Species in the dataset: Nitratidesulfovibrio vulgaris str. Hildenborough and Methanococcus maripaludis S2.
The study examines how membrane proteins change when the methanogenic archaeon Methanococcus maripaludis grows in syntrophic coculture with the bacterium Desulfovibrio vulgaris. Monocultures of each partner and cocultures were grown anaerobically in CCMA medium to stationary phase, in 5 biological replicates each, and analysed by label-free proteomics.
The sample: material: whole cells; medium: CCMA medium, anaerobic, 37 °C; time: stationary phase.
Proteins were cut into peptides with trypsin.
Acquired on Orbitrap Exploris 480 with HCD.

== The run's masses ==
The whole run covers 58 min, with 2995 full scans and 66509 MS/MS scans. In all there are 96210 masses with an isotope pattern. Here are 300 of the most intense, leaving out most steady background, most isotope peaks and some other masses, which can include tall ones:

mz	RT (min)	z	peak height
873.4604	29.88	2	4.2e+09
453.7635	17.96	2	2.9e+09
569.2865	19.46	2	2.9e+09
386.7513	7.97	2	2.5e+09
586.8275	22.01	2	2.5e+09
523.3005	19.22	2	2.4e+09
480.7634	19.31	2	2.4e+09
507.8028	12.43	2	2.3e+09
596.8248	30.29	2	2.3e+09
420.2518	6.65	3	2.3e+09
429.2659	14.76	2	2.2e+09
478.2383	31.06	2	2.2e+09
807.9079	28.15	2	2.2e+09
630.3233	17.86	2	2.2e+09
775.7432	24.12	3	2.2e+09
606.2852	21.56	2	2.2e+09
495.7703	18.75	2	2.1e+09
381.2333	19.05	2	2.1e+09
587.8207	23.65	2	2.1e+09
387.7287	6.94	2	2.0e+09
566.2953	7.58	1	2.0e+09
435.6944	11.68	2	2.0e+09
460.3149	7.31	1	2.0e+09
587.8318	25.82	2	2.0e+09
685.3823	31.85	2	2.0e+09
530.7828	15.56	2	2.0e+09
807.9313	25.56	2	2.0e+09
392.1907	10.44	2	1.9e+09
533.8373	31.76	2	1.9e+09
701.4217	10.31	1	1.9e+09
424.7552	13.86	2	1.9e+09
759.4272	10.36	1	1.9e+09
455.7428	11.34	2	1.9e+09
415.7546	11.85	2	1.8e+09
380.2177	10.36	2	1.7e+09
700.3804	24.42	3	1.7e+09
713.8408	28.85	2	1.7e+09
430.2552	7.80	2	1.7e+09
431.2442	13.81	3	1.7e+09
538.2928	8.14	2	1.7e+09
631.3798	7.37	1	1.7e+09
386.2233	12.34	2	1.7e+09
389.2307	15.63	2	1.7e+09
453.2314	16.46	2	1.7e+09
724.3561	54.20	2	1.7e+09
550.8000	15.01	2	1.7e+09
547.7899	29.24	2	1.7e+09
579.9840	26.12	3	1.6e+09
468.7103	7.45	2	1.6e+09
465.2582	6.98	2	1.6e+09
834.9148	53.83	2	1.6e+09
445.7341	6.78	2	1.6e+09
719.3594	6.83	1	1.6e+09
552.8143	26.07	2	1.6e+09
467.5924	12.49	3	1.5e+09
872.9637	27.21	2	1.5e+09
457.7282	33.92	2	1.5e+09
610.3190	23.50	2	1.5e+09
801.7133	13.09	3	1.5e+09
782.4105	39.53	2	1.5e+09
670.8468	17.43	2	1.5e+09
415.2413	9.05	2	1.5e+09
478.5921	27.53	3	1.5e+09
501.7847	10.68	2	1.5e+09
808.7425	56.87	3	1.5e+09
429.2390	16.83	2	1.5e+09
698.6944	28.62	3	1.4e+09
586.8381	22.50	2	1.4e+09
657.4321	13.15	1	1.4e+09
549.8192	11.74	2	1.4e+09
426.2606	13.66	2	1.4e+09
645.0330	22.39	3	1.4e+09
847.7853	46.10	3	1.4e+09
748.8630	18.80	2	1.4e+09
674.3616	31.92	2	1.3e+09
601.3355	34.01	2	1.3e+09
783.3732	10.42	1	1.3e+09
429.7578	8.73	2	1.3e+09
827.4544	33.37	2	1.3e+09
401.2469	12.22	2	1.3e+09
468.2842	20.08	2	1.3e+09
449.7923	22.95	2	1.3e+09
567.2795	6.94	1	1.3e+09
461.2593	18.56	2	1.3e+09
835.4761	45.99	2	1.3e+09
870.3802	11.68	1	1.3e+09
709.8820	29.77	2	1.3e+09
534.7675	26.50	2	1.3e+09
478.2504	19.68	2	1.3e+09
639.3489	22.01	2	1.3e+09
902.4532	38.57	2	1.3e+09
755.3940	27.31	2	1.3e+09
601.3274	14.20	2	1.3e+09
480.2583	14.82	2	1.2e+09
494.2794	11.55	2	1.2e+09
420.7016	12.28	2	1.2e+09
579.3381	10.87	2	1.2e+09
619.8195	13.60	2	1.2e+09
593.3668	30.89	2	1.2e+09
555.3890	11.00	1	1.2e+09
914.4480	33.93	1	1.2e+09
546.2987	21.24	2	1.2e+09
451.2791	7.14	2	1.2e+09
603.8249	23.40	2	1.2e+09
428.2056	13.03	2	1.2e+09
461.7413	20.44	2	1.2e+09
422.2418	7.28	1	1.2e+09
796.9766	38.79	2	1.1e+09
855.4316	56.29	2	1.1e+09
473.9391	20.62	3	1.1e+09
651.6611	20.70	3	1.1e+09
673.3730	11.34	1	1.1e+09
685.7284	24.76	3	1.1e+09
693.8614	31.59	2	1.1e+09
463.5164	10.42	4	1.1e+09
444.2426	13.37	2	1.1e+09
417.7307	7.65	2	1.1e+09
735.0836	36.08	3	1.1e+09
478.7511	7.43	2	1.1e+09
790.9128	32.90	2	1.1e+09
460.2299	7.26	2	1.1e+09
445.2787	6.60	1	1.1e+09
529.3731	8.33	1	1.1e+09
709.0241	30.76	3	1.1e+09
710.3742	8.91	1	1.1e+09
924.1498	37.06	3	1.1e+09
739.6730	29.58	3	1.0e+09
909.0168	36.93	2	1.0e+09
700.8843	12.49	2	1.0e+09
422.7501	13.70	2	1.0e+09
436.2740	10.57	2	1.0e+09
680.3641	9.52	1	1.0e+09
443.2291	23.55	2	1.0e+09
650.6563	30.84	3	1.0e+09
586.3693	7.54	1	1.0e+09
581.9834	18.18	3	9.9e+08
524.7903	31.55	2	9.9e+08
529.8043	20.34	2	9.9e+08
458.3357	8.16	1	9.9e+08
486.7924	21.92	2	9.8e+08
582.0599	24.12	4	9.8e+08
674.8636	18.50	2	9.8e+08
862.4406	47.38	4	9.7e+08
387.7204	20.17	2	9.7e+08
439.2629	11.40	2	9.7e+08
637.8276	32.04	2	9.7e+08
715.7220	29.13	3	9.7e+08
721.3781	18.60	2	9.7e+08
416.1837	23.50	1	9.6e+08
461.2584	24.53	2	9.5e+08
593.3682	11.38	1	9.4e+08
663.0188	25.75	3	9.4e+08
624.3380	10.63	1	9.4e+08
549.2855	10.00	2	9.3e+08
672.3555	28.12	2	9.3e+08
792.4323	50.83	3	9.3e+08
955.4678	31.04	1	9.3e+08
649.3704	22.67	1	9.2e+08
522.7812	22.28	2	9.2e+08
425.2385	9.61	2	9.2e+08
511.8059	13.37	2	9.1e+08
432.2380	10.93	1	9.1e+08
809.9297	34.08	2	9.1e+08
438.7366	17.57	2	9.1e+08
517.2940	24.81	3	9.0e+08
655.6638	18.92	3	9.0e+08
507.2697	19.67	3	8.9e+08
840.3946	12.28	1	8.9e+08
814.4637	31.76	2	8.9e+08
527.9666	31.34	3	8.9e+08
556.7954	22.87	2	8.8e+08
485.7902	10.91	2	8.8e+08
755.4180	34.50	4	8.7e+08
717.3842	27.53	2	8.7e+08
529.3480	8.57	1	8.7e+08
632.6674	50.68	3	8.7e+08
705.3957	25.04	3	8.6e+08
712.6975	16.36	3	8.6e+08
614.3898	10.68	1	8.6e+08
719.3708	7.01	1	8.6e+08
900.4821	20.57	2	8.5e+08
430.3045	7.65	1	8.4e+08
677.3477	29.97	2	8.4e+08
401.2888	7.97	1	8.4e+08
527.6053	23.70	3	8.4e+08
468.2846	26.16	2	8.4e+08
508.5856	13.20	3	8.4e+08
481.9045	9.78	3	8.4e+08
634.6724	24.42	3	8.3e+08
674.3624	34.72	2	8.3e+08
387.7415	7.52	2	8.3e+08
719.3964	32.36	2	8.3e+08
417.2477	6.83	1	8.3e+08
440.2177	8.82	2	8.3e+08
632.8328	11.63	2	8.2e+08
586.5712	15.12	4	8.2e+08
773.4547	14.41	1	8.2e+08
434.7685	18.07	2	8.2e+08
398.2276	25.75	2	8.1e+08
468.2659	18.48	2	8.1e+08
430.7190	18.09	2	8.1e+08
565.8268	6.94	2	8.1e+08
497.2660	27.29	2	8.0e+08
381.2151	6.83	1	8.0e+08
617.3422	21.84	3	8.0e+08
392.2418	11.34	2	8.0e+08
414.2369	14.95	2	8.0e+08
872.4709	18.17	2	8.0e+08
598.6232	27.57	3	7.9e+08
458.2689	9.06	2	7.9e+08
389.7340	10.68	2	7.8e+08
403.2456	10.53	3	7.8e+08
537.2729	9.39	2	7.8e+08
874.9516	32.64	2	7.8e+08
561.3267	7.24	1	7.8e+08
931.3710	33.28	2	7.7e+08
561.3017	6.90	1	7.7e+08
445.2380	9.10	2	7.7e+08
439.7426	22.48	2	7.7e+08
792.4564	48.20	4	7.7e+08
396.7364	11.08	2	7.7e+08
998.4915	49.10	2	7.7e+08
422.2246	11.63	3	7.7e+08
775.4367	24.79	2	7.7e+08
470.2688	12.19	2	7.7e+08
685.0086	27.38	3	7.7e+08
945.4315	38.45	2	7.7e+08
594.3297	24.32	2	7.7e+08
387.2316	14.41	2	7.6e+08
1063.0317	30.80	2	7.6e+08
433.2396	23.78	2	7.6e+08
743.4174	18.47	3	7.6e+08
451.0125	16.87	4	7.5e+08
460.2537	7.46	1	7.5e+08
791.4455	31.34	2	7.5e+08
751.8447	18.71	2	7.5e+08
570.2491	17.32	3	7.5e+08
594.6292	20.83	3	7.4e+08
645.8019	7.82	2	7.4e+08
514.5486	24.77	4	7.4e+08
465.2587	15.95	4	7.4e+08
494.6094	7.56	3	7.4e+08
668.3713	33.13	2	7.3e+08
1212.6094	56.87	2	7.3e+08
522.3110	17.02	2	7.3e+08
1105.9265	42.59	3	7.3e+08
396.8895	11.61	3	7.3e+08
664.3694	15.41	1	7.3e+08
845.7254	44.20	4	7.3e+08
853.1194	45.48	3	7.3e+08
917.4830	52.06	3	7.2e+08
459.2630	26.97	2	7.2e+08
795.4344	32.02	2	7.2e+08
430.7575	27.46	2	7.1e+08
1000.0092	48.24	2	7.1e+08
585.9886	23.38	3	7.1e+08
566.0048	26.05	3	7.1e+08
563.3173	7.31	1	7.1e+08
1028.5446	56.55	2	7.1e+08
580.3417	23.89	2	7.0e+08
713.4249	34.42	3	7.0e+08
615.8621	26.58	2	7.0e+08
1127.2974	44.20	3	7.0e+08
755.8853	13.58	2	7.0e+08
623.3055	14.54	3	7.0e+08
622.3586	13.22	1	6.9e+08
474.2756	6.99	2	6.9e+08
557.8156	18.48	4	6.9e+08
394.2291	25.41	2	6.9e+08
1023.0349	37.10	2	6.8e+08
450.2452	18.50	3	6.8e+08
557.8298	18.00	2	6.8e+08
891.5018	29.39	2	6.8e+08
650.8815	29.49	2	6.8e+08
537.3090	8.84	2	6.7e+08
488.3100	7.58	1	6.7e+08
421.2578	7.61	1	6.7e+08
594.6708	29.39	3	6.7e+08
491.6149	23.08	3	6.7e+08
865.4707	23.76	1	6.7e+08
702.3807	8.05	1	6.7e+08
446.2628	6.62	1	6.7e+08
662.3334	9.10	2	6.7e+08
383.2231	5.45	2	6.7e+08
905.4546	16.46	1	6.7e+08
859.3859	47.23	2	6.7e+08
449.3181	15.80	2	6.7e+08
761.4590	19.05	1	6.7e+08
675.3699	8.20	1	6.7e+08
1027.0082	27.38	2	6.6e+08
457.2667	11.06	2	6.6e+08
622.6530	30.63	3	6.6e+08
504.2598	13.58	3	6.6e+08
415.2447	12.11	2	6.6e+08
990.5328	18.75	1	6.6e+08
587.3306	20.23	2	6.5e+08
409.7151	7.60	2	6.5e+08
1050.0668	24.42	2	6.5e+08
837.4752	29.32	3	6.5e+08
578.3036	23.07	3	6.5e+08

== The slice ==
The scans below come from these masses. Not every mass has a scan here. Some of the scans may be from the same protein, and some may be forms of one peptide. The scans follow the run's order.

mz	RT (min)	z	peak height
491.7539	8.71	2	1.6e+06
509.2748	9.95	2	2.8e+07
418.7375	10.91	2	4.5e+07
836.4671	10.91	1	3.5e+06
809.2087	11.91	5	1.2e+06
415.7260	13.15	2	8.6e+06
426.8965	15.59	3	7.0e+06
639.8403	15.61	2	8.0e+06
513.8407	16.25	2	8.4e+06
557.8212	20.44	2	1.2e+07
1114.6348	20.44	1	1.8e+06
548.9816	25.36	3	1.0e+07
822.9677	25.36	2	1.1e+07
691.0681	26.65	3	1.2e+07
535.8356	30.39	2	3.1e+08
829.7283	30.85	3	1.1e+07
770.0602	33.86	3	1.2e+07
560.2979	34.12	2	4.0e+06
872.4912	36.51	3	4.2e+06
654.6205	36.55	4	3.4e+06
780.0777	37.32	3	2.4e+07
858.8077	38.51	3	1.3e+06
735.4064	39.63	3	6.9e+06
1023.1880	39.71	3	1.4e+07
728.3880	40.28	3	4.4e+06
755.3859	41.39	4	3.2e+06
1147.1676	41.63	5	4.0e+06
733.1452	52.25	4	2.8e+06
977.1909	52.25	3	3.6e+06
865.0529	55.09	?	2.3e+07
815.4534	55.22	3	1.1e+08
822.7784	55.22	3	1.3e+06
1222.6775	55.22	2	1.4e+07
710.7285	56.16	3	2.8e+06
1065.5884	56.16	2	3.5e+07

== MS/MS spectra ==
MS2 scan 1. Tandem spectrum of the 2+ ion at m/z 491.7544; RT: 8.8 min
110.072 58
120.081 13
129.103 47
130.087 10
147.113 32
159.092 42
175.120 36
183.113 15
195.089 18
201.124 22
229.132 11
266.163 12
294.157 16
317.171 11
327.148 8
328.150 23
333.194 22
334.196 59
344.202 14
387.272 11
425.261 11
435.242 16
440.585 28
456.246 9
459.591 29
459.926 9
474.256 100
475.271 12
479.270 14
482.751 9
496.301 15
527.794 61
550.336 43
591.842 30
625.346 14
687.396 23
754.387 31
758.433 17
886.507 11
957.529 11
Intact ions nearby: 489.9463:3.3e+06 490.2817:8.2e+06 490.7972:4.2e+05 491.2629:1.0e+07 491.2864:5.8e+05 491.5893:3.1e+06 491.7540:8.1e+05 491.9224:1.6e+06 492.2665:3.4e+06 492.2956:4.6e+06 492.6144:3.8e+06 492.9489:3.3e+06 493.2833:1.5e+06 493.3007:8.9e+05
Ions assigned:
* 175.120 = y1 +R
* 425.261 = y3 +HI
* 496.301 = y4 +A
* 625.346 = y5 +E
* 754.387 = y6 +E
* 479.270 = y4-NH3
* 201.124 = a2
* 482.751 = parent-H2O(2+)
* 110.072 = imm H
Plausible peptides:
1. EVEEAHIR: 0.99
Source protein: Sigma-54 dependent DNA-binding response regulator (DVU_3334, Q725U1, Nitratidesulfovibrio vulgaris)

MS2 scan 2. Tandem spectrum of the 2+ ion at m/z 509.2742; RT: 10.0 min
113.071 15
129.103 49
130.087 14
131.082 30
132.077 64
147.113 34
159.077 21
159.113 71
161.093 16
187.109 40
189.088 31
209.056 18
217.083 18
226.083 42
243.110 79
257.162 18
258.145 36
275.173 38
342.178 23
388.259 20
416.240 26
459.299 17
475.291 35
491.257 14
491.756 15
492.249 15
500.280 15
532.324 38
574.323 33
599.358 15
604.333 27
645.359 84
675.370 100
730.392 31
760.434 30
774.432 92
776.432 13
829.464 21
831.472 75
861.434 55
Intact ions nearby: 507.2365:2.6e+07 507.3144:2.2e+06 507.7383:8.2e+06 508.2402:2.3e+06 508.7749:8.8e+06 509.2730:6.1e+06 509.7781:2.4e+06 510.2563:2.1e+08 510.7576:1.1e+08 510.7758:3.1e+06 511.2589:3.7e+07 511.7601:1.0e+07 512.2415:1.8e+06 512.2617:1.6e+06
Ions assigned:
* 147.113 = y1 +K
* 275.173 = y2 +Q
* 388.259 = y3 +I
* 475.291 = y4 +S
* 604.333 = y5 +E
* 675.370 = y6 +A
* 774.432 = y7 +V
* 243.110 = b2 +NQ
* 342.178 = b3 +V
* 129.103 = y1-H2O
* 130.087 = y1-NH3
* 257.162 = y2-H2O
* 258.145 = y2-NH3
* 226.083 = b2-NH3
Plausible peptides:
1. NQVAESIQK via the M+1 peak: 0.90
Source protein: Methyl coenzyme M reductase, component A2 (atwA, Q6LZK7, Methanococcus maripaludis)

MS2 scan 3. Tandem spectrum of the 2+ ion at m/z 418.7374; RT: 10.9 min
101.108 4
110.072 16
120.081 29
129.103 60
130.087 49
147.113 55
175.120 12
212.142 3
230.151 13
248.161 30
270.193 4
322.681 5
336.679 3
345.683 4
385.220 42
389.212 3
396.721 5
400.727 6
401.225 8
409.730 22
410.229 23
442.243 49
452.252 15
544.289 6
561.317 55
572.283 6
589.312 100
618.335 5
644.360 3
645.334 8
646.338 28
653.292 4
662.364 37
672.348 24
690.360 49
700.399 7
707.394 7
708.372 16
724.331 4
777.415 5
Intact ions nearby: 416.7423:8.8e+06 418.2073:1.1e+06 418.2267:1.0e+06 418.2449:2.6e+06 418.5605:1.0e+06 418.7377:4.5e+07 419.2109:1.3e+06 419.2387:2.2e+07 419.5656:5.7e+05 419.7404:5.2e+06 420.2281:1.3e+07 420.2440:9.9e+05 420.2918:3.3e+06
Ions assigned:
* 147.113 = y1 +K
* 248.161 = y2 +T
* 452.252 = y4 +GF
* 270.193 = b2 +RI
* 385.220 = b3 +D
* 442.243 = b4 +G
* 589.312 = b5 +F
* 690.360 = b6 +T
* 345.683 = b6(2+)
* 129.103 = y1-H2O
* 130.087 = y1-NH3
* 230.151 = y2-H2O
* 572.283 = b5-NH3
* 672.348 = b6-H2O
* 336.679 = b6-H2O(2+)
* 561.317 = a5
* 662.364 = a6
* 409.730 = parent-H2O(2+)
* 101.108 = imm K
* 120.081 = imm F
* 410.229 = parent-H2O(2+) M+1
Plausible peptides:
1. RIDGFTK: 0.99
Source protein: ATP binding putative nickel incorporation protein (MMP0271, Q6M0J9, Methanococcus maripaludis)

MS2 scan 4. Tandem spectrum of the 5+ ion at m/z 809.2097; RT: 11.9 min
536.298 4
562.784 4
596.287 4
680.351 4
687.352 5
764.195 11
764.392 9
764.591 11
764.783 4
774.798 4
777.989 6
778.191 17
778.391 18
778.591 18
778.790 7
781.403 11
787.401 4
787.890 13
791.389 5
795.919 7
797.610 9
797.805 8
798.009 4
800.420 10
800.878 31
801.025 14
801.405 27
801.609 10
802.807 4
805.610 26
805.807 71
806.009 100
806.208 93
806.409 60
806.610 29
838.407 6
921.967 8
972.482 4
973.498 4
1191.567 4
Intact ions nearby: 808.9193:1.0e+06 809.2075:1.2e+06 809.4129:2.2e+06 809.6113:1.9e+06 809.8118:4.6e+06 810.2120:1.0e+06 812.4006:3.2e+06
Ions assigned: nothing assigned
Plausible peptides: unidentified

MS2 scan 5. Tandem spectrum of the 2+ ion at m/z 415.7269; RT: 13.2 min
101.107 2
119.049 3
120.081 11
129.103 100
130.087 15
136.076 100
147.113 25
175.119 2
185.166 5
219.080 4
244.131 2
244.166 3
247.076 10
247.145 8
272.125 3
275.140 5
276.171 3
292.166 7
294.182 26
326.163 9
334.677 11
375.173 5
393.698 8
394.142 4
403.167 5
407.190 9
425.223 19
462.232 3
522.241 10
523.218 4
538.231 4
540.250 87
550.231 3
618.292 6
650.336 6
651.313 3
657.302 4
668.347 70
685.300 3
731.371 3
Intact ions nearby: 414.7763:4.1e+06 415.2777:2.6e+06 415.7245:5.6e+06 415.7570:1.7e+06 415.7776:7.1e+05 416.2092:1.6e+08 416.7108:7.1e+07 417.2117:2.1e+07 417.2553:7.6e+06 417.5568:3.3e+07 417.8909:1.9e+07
Ions assigned:
* 147.113 = y1 +K
* 244.166 = y2 +P
* 618.292 = y5 +EMN
* 731.371 = y6 +L
* 129.103 = y1-H2O
* 130.087 = y1-NH3
* 185.166 = a2
* 101.107 = imm K
Plausible peptides:
1. VLEMNPK: 0.90
Source protein: ATP binding putative nickel incorporation protein (MMP0271, Q6M0J9, Methanococcus maripaludis)

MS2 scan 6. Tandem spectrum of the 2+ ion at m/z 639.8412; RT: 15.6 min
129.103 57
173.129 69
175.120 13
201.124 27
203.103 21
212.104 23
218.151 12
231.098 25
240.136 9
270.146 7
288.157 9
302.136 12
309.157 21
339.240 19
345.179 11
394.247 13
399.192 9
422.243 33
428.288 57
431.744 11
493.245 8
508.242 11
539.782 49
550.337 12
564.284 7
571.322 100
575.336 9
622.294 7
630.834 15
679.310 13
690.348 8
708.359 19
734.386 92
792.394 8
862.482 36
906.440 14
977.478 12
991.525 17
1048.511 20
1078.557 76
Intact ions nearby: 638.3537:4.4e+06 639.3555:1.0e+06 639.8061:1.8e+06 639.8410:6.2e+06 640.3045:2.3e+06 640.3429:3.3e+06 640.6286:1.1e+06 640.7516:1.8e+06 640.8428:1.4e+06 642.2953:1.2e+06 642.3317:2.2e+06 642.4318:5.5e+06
Ions assigned:
* 175.120 = y1 +R
* 571.322 = y5
* 734.386 = y6 +Y
* 862.482 = y7 +K
* 431.744 = y7(2+)
* 991.525 = y8 +E
* 1078.557 = y9 +S
* 539.782 = y9(2+)
* 201.124 = b2 +SI
* 288.157 = b3 +S
* 708.359 = b6 +EKY
* 270.146 = b3-H2O
* 399.192 = b4-H2O
* 690.348 = b6-H2O
* 173.129 = a2
* 630.834 = parent-H2O(2+)
* 345.179 = int SEK
* 508.242 = int SEKY
Plausible peptides:
1. SISEKYPLGER: 0.99
Source protein: Putative thymidylate synthase (thyA, A0A7J9P468, Methanococcus maripaludis)
Likely interfering peptide: TEAANLDASMQK (2+, m/z 639.81): b2 231.098, b3 302.136, y4 493.245, y5 564.284, y6 679.310, y7 792.394, y8 906.440, y9 977.478, y10 1048.511

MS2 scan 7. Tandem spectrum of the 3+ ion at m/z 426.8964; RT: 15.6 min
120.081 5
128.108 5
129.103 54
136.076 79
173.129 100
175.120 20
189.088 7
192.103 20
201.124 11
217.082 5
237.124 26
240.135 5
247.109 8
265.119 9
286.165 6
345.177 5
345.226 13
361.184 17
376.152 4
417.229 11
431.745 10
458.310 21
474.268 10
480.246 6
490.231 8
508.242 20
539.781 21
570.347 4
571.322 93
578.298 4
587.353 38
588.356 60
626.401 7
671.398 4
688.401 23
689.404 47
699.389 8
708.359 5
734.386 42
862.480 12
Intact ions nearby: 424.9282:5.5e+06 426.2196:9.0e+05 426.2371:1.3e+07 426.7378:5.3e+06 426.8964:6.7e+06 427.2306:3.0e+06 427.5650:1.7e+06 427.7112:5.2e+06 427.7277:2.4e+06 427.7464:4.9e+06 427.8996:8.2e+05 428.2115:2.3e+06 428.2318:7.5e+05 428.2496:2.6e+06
Same neutral mass as scan 6, at another charge and at about the same time. The peaks in common include that scan's b2, b6, y1, y5, y6, y7, y7(2+) and y9(2+).
Ions assigned:
* 175.120 = y1 +R
* 361.184 = y3 +GE
* 474.268 = y4 +L
* 571.322 = y5 +P
* 286.165 = y5(2+)
* 734.386 = y6 +Y
* 862.480 = y7 +K
* 431.745 = y7(2+)
* 539.781 = y9(2+) +SE
* 201.124 = b2 +SI
* 708.359 = b6
* 173.129 = a2
* 189.088 = int SE-CO
* 217.082 = int SE
* 345.177 = int SEK
* 508.242 = int SEKY
* 136.076 = imm Y
Plausible peptides:
1. SISEKYPLGER: 0.99
Source protein: Putative thymidylate synthase (thyA, A0A7J9P468, Methanococcus maripaludis)
Likely interfering peptide: YTELAVR (2+, m/z 426.24): b2 265.119, y3 345.226, y4 458.310, y5 587.353, y6 688.401

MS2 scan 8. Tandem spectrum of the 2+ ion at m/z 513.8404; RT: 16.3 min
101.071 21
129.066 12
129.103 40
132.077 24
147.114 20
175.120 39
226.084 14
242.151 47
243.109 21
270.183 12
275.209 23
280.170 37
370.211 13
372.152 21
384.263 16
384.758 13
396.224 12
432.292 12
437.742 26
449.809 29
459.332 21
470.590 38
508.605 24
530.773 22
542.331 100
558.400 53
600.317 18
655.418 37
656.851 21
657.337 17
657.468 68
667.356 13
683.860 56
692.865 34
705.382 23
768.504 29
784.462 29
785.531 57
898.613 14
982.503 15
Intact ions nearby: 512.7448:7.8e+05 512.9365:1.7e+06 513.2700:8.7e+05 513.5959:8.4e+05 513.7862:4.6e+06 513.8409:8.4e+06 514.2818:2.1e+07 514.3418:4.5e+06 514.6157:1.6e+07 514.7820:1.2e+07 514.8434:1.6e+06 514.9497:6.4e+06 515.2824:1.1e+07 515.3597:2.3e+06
Ions assigned: nothing assigned
Plausible peptides: no reliable match

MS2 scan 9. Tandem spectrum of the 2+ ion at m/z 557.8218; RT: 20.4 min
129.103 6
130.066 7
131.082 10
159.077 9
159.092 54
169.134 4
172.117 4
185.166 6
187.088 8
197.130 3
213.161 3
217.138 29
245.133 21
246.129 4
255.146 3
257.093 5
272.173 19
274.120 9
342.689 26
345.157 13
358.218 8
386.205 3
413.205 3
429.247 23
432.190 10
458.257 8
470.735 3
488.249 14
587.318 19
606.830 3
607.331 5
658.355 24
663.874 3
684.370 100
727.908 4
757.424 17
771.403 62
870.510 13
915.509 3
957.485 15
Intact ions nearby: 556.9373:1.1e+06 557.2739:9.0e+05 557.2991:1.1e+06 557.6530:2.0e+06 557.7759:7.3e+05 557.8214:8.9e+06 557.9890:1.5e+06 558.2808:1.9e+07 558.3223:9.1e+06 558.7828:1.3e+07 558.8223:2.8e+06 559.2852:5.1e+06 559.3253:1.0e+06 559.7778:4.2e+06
Ions assigned:
* 429.247 = y5
* 587.318 = y7 +GT
* 658.355 = y8 +A
* 757.424 = y9 +V
* 870.510 = y10 +I
* 245.133 = b2 +MI
* 358.218 = b3 +I
* 129.103 = y1-H2O
* 217.138 = a2
Plausible peptides:
1. MIIVAGTPGAGK: 0.90
Source protein: ATP binding putative nickel incorporation protein (MMP0271, Q6M0J9, Methanococcus maripaludis)
Likely interfering peptide: SAWSPVSEPR (2+, m/z 558.28): b2 159.077, y2 272.173, b3 345.157, b4 432.190, y4 488.249, y6 684.370, y7 771.403, y8 957.485

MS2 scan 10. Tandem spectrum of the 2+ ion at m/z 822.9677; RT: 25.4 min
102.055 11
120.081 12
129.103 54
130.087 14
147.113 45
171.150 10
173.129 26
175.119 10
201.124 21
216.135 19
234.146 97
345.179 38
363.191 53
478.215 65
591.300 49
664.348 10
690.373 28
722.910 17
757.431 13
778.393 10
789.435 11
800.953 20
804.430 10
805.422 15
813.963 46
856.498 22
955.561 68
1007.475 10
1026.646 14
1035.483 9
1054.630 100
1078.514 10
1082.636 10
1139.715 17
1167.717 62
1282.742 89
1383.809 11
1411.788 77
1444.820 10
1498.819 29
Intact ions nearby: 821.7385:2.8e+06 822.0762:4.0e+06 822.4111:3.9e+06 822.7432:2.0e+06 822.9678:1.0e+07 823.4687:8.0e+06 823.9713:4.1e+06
Ions assigned:
* 147.113 = y1 +K
* 234.146 = y2 +S
* 363.191 = y3 +E
* 478.215 = y4 +D
* 591.300 = y5 +I
* 690.373 = y6 +V
* 789.435 = y7 +V
* 1444.820 = y13
* 722.910 = y13(2+)
* 201.124 = b2 +TV
* 757.431 = b7
* 856.498 = b8 +V
* 955.561 = b9 +V
* 1054.630 = b10 +V
* 1167.717 = b11 +I
* 1282.742 = b12 +D
* 1411.788 = b13 +E
* 1498.819 = b14 +S
* 129.103 = y1-H2O
* 130.087 = y1-NH3
* 216.135 = y2-H2O
* 345.179 = y3-H2O
* 173.129 = a2
* 1139.715 = a11
* 813.963 = parent-H2O(2+)
* 102.055 = imm E
Plausible peptides:
1. TVTAIRDVVVIDESK: 0.99
Source protein: PRC-barrel domain-containing protein (MMP0916, Q6LYS2, Methanococcus maripaludis)

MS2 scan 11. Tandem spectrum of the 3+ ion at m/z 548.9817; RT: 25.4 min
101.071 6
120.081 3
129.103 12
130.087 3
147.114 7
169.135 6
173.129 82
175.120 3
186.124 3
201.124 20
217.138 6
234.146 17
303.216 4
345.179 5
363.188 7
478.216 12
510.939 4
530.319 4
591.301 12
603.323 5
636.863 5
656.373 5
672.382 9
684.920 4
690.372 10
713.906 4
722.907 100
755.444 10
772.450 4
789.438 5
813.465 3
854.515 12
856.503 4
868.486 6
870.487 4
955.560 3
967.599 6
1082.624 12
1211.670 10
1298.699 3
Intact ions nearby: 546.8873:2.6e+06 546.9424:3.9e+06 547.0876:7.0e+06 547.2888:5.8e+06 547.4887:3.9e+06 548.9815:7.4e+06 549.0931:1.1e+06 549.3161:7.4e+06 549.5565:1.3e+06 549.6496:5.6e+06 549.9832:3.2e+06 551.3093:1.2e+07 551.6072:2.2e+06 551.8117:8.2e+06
The same neutral mass as scan 10, at another charge and at about the same time. Shared peaks include that scan's y1, y2, y3, y4, y5, y6, y7 and y13(2+).
Ions assigned:
* 147.114 = y1 +K
* 234.146 = y2 +S
* 363.188 = y3 +E
* 478.216 = y4 +D
* 591.301 = y5 +I
* 690.372 = y6 +V
* 789.438 = y7 +V
* 636.863 = y11(2+)
* 672.382 = y12(2+) +A
* 722.907 = y13(2+) +T
* 201.124 = b2 +TV
* 955.560 = b9
* 129.103 = y1-H2O
* 130.087 = y1-NH3
* 345.179 = y3-H2O
* 713.906 = y13-H2O(2+)
* 173.129 = a2
Plausible peptides:
1. TVTAIRDVVVIDESK: 0.99
Source protein: PRC-barrel domain-containing protein (MMP0916, Q6LYS2, Methanococcus maripaludis)

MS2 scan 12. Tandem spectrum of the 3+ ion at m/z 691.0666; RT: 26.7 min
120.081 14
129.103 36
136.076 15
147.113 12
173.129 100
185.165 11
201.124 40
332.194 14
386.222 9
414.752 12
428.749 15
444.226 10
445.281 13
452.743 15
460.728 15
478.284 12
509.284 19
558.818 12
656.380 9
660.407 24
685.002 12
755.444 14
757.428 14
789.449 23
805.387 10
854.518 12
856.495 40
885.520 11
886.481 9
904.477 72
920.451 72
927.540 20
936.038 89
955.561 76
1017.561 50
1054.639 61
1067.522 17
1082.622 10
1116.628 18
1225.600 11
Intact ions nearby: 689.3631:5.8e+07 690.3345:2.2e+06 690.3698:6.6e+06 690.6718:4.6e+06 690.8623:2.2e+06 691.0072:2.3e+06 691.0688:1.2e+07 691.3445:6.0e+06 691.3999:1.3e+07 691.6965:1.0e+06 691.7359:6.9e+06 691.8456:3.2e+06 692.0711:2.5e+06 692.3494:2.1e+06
Relative to scan 11, the neutral mass is about 426.25 Da heavier. The peaks in common include that scan's b2, b9 and y1. Moved by the same mass: that scan's y2 to 660.407 (y6 here), y3 to 789.449 (y7 here), y4 to 904.477 (y8 here), y5 to 1017.561 (y9 here), y6 to 1116.628 (y10 here).
Ions assigned:
* 147.113 = y1 +K
* 332.194 = y3 +NA
* 445.281 = y4 +I
* 660.407 = y6 +SK
* 789.449 = y7 +E
* 904.477 = y8 +D
* 452.743 = y8(2+)
* 1017.561 = y9 +I
* 509.284 = y9(2+)
* 1116.628 = y10 +V
* 558.818 = y10(2+)
* 885.520 = y16(2+)
* 936.038 = y17(2+) +T
* 201.124 = b2 +TV
* 757.428 = b7
* 856.495 = b8 +V
* 428.749 = b8(2+)
* 955.561 = b9 +V
* 478.284 = b9(2+)
* 1054.639 = b10 +V
* 129.103 = y1-H2O
* 386.222 = y7-H2O(2+)
* 444.226 = y8-NH3(2+)
* 173.129 = a2
Plausible peptides:
1. TVTAIRDVVVIDESKINAK: 0.99
Source protein: PRC-barrel domain-containing protein (MMP0916, Q6LYS2, Methanococcus maripaludis)

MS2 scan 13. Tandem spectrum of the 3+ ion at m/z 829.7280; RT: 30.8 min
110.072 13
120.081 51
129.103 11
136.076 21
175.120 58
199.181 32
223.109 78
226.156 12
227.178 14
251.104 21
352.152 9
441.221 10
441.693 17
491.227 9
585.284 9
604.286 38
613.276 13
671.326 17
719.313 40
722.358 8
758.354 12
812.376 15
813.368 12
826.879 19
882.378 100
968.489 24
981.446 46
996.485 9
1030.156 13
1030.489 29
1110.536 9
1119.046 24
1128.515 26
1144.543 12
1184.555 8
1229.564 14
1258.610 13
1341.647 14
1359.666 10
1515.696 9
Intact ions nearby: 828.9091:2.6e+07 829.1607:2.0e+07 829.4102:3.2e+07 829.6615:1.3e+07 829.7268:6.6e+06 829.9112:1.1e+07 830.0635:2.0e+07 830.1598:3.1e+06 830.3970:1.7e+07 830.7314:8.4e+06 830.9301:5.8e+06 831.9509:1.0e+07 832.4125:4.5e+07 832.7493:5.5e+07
Ions assigned:
* 175.120 = y1 +R
* 441.221 = y3 +HE
* 604.286 = y4 +Y
* 719.313 = y5 +D
* 882.378 = y6 +Y
* 441.693 = y6(2+)
* 981.446 = y7 +V
* 491.227 = y7(2+)
* 1128.515 = y8 +F
* 1229.564 = y9 +T
* 1515.696 = y13
* 758.354 = y13(2+)
* 826.879 = y14(2+) +H
* 1119.046 = y19(2+)
* 251.104 = b2 +SY
* 352.152 = b3 +T
* 1258.610 = b12
* 1359.666 = b13 +T
* 1110.536 = y19-NH3(2+)
* 585.284 = b11-H2O(2+)
* 1341.647 = b13-H2O
* 671.326 = b13-H2O(2+)
* 223.109 = a2
* 199.181 = int LL-CO
* 227.178 = int LL
* 110.072 = imm H
* 120.081 = imm F
* 136.076 = imm Y
Plausible peptides:
1. SYTEQLLHGSAATFVYDYHER: 0.99
Source protein: Putative thymidylate synthase (thyA, A0A7J9P468, Methanococcus maripaludis)

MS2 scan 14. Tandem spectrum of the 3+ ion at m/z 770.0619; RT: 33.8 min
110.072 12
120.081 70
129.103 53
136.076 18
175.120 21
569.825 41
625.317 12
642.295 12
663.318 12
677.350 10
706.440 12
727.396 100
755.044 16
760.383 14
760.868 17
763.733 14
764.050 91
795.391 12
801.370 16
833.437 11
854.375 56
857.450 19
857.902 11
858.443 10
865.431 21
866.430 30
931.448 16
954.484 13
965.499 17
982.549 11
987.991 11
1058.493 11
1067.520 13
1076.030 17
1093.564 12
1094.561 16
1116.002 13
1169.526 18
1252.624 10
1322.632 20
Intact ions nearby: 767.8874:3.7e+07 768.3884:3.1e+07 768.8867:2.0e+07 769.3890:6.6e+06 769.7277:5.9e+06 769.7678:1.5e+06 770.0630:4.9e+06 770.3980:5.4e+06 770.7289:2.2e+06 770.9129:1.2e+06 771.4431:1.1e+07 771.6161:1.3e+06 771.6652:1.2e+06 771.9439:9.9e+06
Ions assigned: nothing assigned
Plausible peptides: unidentified

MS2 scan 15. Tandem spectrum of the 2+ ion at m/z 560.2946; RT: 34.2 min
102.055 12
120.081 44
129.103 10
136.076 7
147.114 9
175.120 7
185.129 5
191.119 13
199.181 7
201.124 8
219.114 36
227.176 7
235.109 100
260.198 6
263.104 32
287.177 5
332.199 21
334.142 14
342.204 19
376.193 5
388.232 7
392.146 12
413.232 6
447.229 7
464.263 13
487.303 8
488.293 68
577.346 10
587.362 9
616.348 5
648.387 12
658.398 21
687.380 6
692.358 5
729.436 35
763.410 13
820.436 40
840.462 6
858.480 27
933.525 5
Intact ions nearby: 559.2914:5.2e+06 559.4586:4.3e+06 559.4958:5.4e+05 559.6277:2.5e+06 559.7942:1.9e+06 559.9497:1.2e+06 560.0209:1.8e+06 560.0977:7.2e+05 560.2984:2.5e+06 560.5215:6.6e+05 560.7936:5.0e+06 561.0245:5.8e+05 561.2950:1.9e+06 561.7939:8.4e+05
Ions assigned:
* 175.120 = y1 +R
* 464.263 = y4 +AAF
* 577.346 = y5 +I
* 648.387 = y6 +A
* 763.410 = y7 +D
* 820.436 = y8 +G
* 933.525 = y9 +I
* 376.193 = y3-NH3
* 120.081 = imm F
Plausible peptides:
1. ADIGDAIAAFR: 0.99
Source protein: histidine kinase (DVU_0482, Q72ET6, Nitratidesulfovibrio vulgaris)
Likely interfering peptide: DWGKFDIEAEVVNR (3+, m/z 559.95): y3 388.232, y4 487.303, y5 616.348, y6 687.380

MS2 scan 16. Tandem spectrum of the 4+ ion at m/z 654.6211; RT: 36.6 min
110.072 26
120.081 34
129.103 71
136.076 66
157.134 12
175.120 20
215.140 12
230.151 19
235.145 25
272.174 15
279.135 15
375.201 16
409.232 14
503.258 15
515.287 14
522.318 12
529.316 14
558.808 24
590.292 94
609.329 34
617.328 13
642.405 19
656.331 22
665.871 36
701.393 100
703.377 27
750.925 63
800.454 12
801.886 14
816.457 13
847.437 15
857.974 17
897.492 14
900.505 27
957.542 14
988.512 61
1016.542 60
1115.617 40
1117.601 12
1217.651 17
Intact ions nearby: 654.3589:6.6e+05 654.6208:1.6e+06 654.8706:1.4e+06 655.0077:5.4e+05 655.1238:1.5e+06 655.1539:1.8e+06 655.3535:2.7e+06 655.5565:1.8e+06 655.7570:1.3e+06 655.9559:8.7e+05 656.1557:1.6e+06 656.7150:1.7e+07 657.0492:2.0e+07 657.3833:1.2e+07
Ions assigned:
* 175.120 = y1 +R
* 375.201 = y3 +AE
* 503.258 = y4 +Q
* 590.292 = y5 +S
* 703.377 = y6 +I
* 816.457 = y7 +I
* 988.512 = y9 +GD
* 558.808 = y10(2+) +K
* 1217.651 = y11 +T
* 609.329 = y11(2+)
* 665.871 = y12(2+) +I
* 701.393 = y13(2+) +A
* 750.925 = y14(2+) +V
* 800.454 = y15(2+) +V
* 857.974 = y16(2+) +D
* 1117.601 = y21(2+)
* 529.316 = b5
* 642.405 = b6 +L
* 1016.542 = b10
* 1115.617 = b11 +V
* 900.505 = b18(2+)
* 215.140 = int LT
* 230.151 = int TK
* 617.328 = int PFLTSA
* 120.081 = imm F
Plausible peptides:
1. KVGPFLTSADVVAITKGDIISQAER: 0.99
Source protein: ATP binding putative nickel incorporation protein (MMP0271, Q6M0J9, Methanococcus maripaludis)

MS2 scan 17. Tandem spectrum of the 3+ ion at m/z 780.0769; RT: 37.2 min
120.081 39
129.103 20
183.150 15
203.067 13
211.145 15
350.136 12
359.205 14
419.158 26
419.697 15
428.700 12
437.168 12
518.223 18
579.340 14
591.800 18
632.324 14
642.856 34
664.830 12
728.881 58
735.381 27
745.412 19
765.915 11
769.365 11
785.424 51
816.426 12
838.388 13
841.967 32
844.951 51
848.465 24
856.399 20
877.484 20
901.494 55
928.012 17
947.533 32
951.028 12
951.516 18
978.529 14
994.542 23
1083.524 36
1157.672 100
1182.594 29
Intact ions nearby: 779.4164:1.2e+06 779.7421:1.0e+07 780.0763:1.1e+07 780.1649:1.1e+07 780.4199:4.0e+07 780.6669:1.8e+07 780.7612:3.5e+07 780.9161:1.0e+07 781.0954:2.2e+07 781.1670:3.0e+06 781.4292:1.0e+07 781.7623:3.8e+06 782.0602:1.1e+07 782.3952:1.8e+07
Ions assigned: nothing assigned
Plausible peptides: none found

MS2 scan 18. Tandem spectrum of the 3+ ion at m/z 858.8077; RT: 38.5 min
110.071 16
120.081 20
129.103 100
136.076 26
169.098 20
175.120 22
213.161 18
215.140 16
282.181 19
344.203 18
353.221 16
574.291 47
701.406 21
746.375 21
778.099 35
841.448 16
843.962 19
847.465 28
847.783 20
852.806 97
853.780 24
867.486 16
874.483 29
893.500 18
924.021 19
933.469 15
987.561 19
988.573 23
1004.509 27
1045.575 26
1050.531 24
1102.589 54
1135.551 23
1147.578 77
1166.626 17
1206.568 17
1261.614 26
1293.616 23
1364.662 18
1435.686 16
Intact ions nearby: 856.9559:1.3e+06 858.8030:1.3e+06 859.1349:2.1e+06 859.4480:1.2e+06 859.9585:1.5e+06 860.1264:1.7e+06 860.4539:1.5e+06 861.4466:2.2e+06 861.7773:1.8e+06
Ions assigned:
* 175.120 = y1 +R
* 746.375 = y6
* 874.483 = y7 +K
* 987.561 = y8 +L
* 867.486 = y14(2+)
* 924.021 = y15(2+) +I
* 1045.575 = y17(2+) +DQ
* 1102.589 = y18(2+) +N
* 1166.626 = y19(2+) +K
* 778.099 = y19(3+)
* 841.448 = b7
* 353.221 = b3-H2O
* 215.140 = a2
* 852.806 = parent-H2O(3+)
* 136.076 = imm Y
* 988.573 = y8 M+1
Plausible peptides:
1. ELKNDQIEYIVNKLKEQINSR: 0.90
Source protein: Putative thymidylate synthase (thyA, A0A7J9P468, Methanococcus maripaludis)

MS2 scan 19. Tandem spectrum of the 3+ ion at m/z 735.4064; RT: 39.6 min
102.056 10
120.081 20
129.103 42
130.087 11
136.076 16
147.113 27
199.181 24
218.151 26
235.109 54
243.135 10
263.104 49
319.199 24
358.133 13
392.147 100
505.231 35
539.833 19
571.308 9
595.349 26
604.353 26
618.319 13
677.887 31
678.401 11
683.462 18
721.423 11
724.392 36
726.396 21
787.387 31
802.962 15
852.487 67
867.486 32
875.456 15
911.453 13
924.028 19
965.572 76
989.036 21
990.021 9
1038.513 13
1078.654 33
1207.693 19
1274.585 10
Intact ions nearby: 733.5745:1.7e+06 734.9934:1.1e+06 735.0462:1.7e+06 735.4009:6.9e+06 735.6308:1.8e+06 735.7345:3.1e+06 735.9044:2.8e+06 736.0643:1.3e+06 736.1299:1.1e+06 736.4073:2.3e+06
Ions assigned:
* 721.423 = y12(2+)
* 802.962 = y13(2+) +Y
* 867.486 = y14(2+) +E
* 924.028 = y15(2+) +I
* 358.133 = b3 +NDQ
* 102.056 = imm E
* 136.076 = imm Y
Plausible peptides:
1. NDQIEYIVNKLKEQINSR: 0.60
2. something unlisted: 0.40
Source protein: Putative thymidylate synthase (thyA, A0A7J9P468, Methanococcus maripaludis), if the peptide is right
Likely interfering peptide: DFEILKEYLTAK (2+, m/z 735.41): y1 147.113, y2 218.151, b2 263.104, y3 319.199, b3 392.147, b4 505.231, y5 595.349, b5 618.319, y6 724.392, y7 852.487, b7 875.456, y8 965.572, b8 1038.513, y9 1078.654, y10 1207.693

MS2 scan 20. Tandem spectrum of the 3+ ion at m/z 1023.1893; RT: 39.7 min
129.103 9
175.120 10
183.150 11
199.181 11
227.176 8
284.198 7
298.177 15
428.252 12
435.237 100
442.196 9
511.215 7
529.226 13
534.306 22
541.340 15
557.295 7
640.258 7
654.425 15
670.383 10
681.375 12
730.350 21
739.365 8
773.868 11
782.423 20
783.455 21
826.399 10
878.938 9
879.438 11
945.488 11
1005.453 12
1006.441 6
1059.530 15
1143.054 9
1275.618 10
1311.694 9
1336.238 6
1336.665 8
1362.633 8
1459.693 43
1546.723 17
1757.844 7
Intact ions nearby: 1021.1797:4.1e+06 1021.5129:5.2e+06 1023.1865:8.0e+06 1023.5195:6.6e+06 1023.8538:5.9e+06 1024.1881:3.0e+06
Ions assigned:
* 175.120 = y1 +R
* 435.237 = y3 +PY
* 534.306 = y4 +V
* 681.375 = y5 +F
* 782.423 = y6 +T
* 945.488 = y7 +Y
* 1059.530 = y8 +N
* 1275.618 = y10 +SE
* 1362.633 = y11 +S
* 1459.693 = y12 +P
* 730.350 = y12(2+)
* 1546.723 = y13 +S
* 773.868 = y13(2+)
* 878.938 = y15(2+) +PI
* 1143.054 = y20(2+)
* 227.176 = b2 +II
* 541.340 = b5 +SLN
* 654.425 = b6 +I
* 1311.694 = b12
* 199.181 = a2
* 298.177 = int SPI
* 428.252 = int ISLN
* 442.196 = int PSEQ
* 529.226 = int PSEQS
* 879.438 = y15(2+) M+1
Plausible peptides:
1. IISLNIEPSEQSPISPSSENYTFVPYR: 0.98
Source protein: PRC-barrel domain-containing protein (MMP0916, Q6LYS2, Methanococcus maripaludis)

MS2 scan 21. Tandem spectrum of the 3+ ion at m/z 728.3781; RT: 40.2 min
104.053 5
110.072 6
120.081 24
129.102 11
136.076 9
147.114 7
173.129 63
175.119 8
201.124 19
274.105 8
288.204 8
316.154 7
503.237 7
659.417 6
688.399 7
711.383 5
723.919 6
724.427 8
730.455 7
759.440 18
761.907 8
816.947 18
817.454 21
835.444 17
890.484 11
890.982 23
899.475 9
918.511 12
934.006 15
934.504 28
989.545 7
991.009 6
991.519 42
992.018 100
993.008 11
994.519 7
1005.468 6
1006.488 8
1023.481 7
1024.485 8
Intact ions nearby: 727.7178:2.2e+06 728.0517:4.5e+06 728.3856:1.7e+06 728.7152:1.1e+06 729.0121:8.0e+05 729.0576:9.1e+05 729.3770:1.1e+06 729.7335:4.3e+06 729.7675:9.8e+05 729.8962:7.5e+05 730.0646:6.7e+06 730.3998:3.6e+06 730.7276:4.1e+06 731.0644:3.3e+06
Ions assigned: nothing assigned
Plausible peptides: unknown

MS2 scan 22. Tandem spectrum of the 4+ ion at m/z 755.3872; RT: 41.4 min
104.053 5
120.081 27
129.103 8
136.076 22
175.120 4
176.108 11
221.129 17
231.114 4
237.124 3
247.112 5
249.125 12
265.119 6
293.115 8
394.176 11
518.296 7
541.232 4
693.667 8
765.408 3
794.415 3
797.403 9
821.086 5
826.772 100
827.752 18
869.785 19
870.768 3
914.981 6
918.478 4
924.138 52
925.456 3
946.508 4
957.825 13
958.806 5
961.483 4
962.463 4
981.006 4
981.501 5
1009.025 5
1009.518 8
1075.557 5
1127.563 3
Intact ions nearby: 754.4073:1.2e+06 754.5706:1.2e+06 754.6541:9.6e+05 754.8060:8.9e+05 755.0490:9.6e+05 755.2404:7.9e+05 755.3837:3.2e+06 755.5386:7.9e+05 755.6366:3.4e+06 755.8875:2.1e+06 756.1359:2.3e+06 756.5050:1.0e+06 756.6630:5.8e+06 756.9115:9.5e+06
Ions assigned:
* 175.120 = y1 +R
* 518.296 = y4 +LTE
* 914.981 = y17(2+)
* 765.408 = y21(3+)
* 794.415 = y22(3+) +S
* 826.772 = y23(3+) +P
* 869.785 = y24(3+) +E
* 924.138 = y25(3+) +Y
* 957.825 = y26(3+) +T
* 249.125 = b2 +FT
* 541.232 = b4 +YE
* 231.114 = b2-H2O
* 394.176 = b3-H2O
* 221.129 = a2
* 237.124 = int TY-CO
* 265.119 = int TY
* 293.115 = int YE
* 104.053 = imm M
* 120.081 = imm F
* 136.076 = imm Y
Plausible peptides:
1. FTYEPSPRPDSGMPGRIEGVLVDLTER: 0.90
Source protein: histidine kinase (DVU_0482, Q72ET6, Nitratidesulfovibrio vulgaris)

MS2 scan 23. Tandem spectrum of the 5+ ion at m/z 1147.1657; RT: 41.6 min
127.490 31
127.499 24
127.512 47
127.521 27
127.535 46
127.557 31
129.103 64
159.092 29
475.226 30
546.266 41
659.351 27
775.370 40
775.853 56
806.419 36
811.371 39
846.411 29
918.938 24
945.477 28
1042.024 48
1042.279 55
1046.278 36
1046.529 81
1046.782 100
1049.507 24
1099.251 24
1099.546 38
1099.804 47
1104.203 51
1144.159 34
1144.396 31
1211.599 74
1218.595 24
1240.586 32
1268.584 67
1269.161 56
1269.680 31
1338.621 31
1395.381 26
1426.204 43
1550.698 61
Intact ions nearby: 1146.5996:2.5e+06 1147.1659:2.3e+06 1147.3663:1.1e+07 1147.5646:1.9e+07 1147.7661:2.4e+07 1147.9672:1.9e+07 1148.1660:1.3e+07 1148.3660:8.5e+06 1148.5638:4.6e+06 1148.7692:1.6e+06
Ions assigned: nothing assigned
Plausible peptides: no confident match

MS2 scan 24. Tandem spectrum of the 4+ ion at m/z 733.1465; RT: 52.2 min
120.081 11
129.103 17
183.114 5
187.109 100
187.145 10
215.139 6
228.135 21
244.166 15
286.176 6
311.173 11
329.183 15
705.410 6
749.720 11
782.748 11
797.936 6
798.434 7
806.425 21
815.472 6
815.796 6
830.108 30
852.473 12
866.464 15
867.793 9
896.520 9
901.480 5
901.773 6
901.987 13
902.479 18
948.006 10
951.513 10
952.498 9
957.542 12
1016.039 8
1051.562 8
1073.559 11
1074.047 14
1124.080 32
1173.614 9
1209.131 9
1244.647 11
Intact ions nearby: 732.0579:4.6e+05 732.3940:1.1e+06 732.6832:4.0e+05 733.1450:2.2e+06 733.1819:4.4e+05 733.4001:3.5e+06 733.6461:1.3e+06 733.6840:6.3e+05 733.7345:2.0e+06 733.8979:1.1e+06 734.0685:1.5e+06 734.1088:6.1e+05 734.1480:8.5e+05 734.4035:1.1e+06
Ions assigned:
* 705.410 = y7
* 852.473 = y8 +F
* 797.936 = y14(2+)
* 866.464 = y15(2+) +H
* 901.987 = y16(2+) +A
* 951.513 = y17(2+) +V
* 1016.039 = y18(2+) +E
* 1073.559 = y19(2+) +D
* 1124.080 = y20(2+) +T
* 749.720 = y20(3+)
* 1173.614 = y21(2+) +V
* 782.748 = y21(3+)
* 1209.131 = y22(2+) +A
* 806.425 = y22(3+)
* 1244.647 = y23(2+) +A
* 830.108 = y23(3+)
* 867.793 = y24(3+) +L
* 901.480 = y25(3+) +T
* 228.135 = b2 +LN
* 329.183 = b3 +T
* 311.173 = b3-H2O
* 187.145 = int TL-CO
* 215.139 = int TL
* 286.176 = int TLA
* 120.081 = imm F
* 798.434 = y14(2+) M+1
Plausible peptides:
1. LNTLAAVTDEVAHEFRNPVFALAGFAR: 0.99
Source protein: histidine kinase (DVU_0482, Q72ET6, Nitratidesulfovibrio vulgaris)

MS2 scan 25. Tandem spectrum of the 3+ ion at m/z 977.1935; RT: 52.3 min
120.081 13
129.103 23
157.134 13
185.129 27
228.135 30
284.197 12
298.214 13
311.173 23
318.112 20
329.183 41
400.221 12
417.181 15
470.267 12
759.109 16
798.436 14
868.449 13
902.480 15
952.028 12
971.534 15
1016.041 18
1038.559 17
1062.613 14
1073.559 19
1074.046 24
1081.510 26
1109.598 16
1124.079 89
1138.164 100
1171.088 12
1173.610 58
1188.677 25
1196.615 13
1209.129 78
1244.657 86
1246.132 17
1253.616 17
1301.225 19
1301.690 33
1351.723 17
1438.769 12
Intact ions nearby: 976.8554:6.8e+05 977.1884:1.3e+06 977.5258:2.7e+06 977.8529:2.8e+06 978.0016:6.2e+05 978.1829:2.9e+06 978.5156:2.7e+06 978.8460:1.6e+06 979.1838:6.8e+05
Same neutral mass as scan 24, in a different charge state and at about the same time. Shared peaks include scan 24's b2, b3, y18(2+), y19(2+), y20(2+), y21(2+), y22(2+) and y23(2+).
Ions assigned:
* 1016.041 = y18(2+)
* 1073.559 = y19(2+) +D
* 1124.079 = y20(2+) +T
* 1173.610 = y21(2+) +V
* 1209.129 = y22(2+) +A
* 1244.657 = y23(2+) +A
* 1351.723 = y25(2+) +TL
* 228.135 = b2 +LN
* 329.183 = b3 +T
* 311.173 = b3-H2O
* 1109.598 = b11-H2O
* 1196.615 = b22-NH3(2+)
* 971.534 = parent-NH3(3+)
* 157.134 = int LA-CO
* 185.129 = int LA
* 400.221 = int NTLA
* 120.081 = imm F
Plausible peptides:
1. LNTLAAVTDEVAHEFRNPVFALAGFAR: 0.90
Source protein: histidine kinase (DVU_0482, Q72ET6, Nitratidesulfovibrio vulgaris)
Likely interfering peptide: DMAVVSEIAGIVTYAGETK (2+, m/z 977.51): b3 318.112, b4 417.181, y8 868.449, y10 1038.559

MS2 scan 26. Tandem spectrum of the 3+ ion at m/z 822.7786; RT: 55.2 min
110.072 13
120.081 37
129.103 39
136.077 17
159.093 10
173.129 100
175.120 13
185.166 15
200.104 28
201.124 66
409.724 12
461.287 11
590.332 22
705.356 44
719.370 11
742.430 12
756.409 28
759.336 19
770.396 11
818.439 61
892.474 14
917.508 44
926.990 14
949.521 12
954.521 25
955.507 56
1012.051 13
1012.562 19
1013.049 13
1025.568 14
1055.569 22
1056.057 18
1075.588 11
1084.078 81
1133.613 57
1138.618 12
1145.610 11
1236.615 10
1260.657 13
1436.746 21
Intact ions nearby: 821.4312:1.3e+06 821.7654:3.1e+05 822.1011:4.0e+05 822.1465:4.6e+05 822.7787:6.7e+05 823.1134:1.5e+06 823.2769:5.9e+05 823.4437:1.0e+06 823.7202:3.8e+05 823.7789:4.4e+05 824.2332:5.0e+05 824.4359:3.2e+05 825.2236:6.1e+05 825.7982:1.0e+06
Ions assigned:
* 175.120 = y1 +R
* 461.287 = y4 +KTG
* 590.332 = y5 +E
* 705.356 = y6 +D
* 818.439 = y7 +I
* 409.724 = y7(2+)
* 917.508 = y8 +V
* 1145.610 = y10 +DI
* 770.396 = y14(2+)
* 926.990 = y17(2+) +SII
* 955.507 = y18(2+) +G
* 1012.051 = y19(2+) +L
* 1055.569 = y20(2+) +S
* 1084.078 = y21(2+) +G
* 1133.613 = y22(2+) +V
* 201.124 = b2 +SI
* 1436.746 = b15
* 1012.562 = y9-H2O
* 173.129 = a2
Plausible peptides:
1. SIVGSLGSIIGTVDDIVIDEKTGR plus a sodium ion in place of a proton (+21.982 Da), site not determined: 0.90
Source protein: PRC-barrel domain-containing protein (MMP0916, Q6LYS2, Methanococcus maripaludis)

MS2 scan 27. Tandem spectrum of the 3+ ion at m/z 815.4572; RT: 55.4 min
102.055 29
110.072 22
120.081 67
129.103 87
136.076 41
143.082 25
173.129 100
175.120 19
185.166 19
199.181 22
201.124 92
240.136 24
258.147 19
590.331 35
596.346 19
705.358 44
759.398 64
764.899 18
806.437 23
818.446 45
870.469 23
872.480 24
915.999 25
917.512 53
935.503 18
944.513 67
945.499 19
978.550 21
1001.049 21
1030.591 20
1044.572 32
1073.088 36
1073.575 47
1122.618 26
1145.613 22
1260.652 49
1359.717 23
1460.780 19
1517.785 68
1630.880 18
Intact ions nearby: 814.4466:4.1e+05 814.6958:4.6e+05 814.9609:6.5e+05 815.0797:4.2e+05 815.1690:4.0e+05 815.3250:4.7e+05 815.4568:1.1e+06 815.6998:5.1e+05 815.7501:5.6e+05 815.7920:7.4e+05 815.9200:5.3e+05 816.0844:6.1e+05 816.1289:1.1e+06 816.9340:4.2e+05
Compared with scan 26, the neutral mass is about 21.96 Da lighter. The peaks in common include that scan's b2, y1, y5, y6, y7, y8 and y10. Shifted by that mass, divided by the ion's charge: that scan's y14(2+) to 759.398, y17(2+) to 915.999, y18(2+) to 944.513, y19(2+) to 1001.049, y20(2+) to 1044.572.
Ions assigned:
* 175.120 = y1 +R
* 590.331 = y5
* 705.358 = y6 +D
* 818.446 = y7 +I
* 917.512 = y8 +V
* 1030.591 = y9 +I
* 1145.613 = y10 +D
* 1260.652 = y11 +D
* 1359.717 = y12 +V
* 1460.780 = y13 +T
* 1517.785 = y14 +G
* 759.398 = y14(2+)
* 1630.880 = y15 +I
* 872.480 = y16(2+) +I
* 915.999 = y17(2+) +S
* 944.513 = y18(2+) +G
* 1001.049 = y19(2+) +L
* 1044.572 = y20(2+) +S
* 1073.088 = y21(2+) +G
* 1122.618 = y22(2+) +V
* 201.124 = b2 +SI
* 935.503 = y18-H2O(2+)
* 596.346 = b7-H2O
* 173.129 = a2
* 240.136 = int EK-H2O
* 258.147 = int EK
* 102.055 = imm E
Plausible peptides:
1. SIVGSLGSIIGTVDDIVIDEKTGR: 0.90
Source protein: PRC-barrel domain-containing protein (MMP0916, Q6LYS2, Methanococcus maripaludis)

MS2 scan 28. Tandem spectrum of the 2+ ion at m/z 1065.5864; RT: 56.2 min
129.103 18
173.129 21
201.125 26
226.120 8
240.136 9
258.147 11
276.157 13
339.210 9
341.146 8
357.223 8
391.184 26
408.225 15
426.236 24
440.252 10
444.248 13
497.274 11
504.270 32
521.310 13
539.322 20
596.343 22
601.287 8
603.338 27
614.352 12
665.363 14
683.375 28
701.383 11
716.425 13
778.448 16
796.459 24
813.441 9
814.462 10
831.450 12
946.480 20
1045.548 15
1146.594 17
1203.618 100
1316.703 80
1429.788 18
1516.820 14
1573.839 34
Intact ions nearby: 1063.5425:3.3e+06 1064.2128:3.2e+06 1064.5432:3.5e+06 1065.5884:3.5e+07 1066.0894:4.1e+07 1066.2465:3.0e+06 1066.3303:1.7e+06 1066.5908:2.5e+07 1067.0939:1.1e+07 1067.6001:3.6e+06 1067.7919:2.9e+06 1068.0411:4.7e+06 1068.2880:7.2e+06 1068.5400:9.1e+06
Compared with scan 27, the neutral mass is about 314.19 Da lighter. Shared peaks include that scan's b2. Moved by the same mass: that scan's y11 to 946.480 (y8 here), y12 to 1045.548 (y9 here), y13 to 1146.594 (y10 here), y14 to 1203.618 (y11 here), y15 to 1316.703 (y12 here).
Ions assigned:
* 276.157 = y2 +EK
* 391.184 = y3 +D
* 504.270 = y4 +I
* 603.338 = y5 +V
* 716.425 = y6 +I
* 831.450 = y7 +D
* 946.480 = y8 +D
* 1045.548 = y9 +V
* 1146.594 = y10 +T
* 1203.618 = y11 +G
* 1316.703 = y12 +I
* 1429.788 = y13 +I
* 1516.820 = y14 +S
* 1573.839 = y15 +G
* 201.125 = b2 +SI
* 444.248 = b5 +VGS
* 614.352 = b7 +LG
* 701.383 = b8 +S
* 129.103 = y1-H2O
* 258.147 = y2-H2O
* 813.441 = y7-H2O
* 426.236 = b5-H2O
* 539.322 = b6-H2O
* 596.343 = b7-H2O
* 683.375 = b8-H2O
* 796.459 = b9-H2O
* 173.129 = a2
Plausible peptides:
1. SIVGSLGSIIGTVDDIVIDEK: 0.99
Source protein: PRC-barrel domain-containing protein (MMP0916, Q6LYS2, Methanococcus maripaludis)

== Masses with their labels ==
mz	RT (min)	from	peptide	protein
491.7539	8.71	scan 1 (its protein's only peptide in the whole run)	EVEEAHIR	Sigma-54 dependent DNA-binding response regulator (Q725U1) (rests on one peptide)
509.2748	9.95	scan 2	NQVAESIQK via the M+1 peak	atwA
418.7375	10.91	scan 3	RIDGFTK	ATP binding putative nickel incorporation protein (Q6M0J9)
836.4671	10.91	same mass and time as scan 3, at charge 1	RIDGFTK	ATP binding putative nickel incorporation protein (Q6M0J9)
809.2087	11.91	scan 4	unassigned	-
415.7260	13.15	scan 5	VLEMNPK	ATP binding putative nickel incorporation protein (Q6M0J9)
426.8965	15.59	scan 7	SISEKYPLGER	thyA
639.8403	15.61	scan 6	SISEKYPLGER	thyA
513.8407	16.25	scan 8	unassigned	-
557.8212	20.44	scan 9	MIIVAGTPGAGK	ATP binding putative nickel incorporation protein (Q6M0J9)
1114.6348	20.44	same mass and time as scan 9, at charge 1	MIIVAGTPGAGK	ATP binding putative nickel incorporation protein (Q6M0J9)
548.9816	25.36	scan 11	TVTAIRDVVVIDESK	PRC-barrel domain-containing protein (Q6LYS2)
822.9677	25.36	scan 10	TVTAIRDVVVIDESK	PRC-barrel domain-containing protein (Q6LYS2)
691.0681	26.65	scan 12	TVTAIRDVVVIDESKINAK	PRC-barrel domain-containing protein (Q6LYS2)
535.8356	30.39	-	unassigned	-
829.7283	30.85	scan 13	SYTEQLLHGSAATFVYDYHER	thyA
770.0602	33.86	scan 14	unassigned	-
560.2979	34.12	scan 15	ADIGDAIAAFR	histidine kinase (Q72ET6)
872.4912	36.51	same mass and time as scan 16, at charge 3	KVGPFLTSADVVAITKGDIISQAER	ATP binding putative nickel incorporation protein (Q6M0J9)
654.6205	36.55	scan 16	KVGPFLTSADVVAITKGDIISQAER	ATP binding putative nickel incorporation protein (Q6M0J9)
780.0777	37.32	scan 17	unassigned	-
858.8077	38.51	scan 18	ELKNDQIEYIVNKLKEQINSR	thyA
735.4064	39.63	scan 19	NDQIEYIVNKLKEQINSR (uncertain)	thyA, if the peptide is right
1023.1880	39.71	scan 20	IISLNIEPSEQSPISPSSENYTFVPYR	PRC-barrel domain-containing protein (Q6LYS2)
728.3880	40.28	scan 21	unassigned	-
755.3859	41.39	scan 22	FTYEPSPRPDSGMPGRIEGVLVDLTER	histidine kinase (Q72ET6)
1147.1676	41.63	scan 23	unassigned	-
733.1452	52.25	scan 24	LNTLAAVTDEVAHEFRNPVFALAGFAR	histidine kinase (Q72ET6)
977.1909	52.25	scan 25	LNTLAAVTDEVAHEFRNPVFALAGFAR	histidine kinase (Q72ET6)
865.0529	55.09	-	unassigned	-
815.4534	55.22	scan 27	SIVGSLGSIIGTVDDIVIDEKTGR	PRC-barrel domain-containing protein (Q6LYS2)
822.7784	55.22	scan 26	SIVGSLGSIIGTVDDIVIDEKTGR + a sodium ion in place of a proton (+21.982 Da) (site open)	PRC-barrel domain-containing protein (Q6LYS2)
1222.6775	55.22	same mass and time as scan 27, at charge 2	SIVGSLGSIIGTVDDIVIDEKTGR	PRC-barrel domain-containing protein (Q6LYS2)
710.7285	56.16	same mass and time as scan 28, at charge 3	SIVGSLGSIIGTVDDIVIDEK	PRC-barrel domain-containing protein (Q6LYS2)
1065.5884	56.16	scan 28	SIVGSLGSIIGTVDDIVIDEK	PRC-barrel domain-containing protein (Q6LYS2)

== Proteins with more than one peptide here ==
- Scans 3, 5, 9 and 16: 4 peptides of ATP binding putative nickel incorporation protein (MMP0271, Q6M0J9, Methanococcus maripaludis). These scans cover residues 1-12, 121-145, 152-158 and 222-228 of its 232 residues.
- Scans 6, 7, 13 and 18: 3 peptides of Putative thymidylate synthase (thyA, A0A7J9P468, Methanococcus maripaludis). These scans cover residues 52-62, 66-86 and 96-116 of its 212 residues. Scan 19 may belong here too.
- Scans 10, 11, 12, 20, 26, 27 and 28: 5 peptides of PRC-barrel domain-containing protein (MMP0916, Q6LYS2, Methanococcus maripaludis). These scans cover residues 12-81 of its 82 residues.
- Scans 15, 22, 24 and 25: 3 peptides of histidine kinase (DVU_0482, Q72ET6, Nitratidesulfovibrio vulgaris). These scans cover residues 89-99, 232-258 and 271-297 of its 482 residues.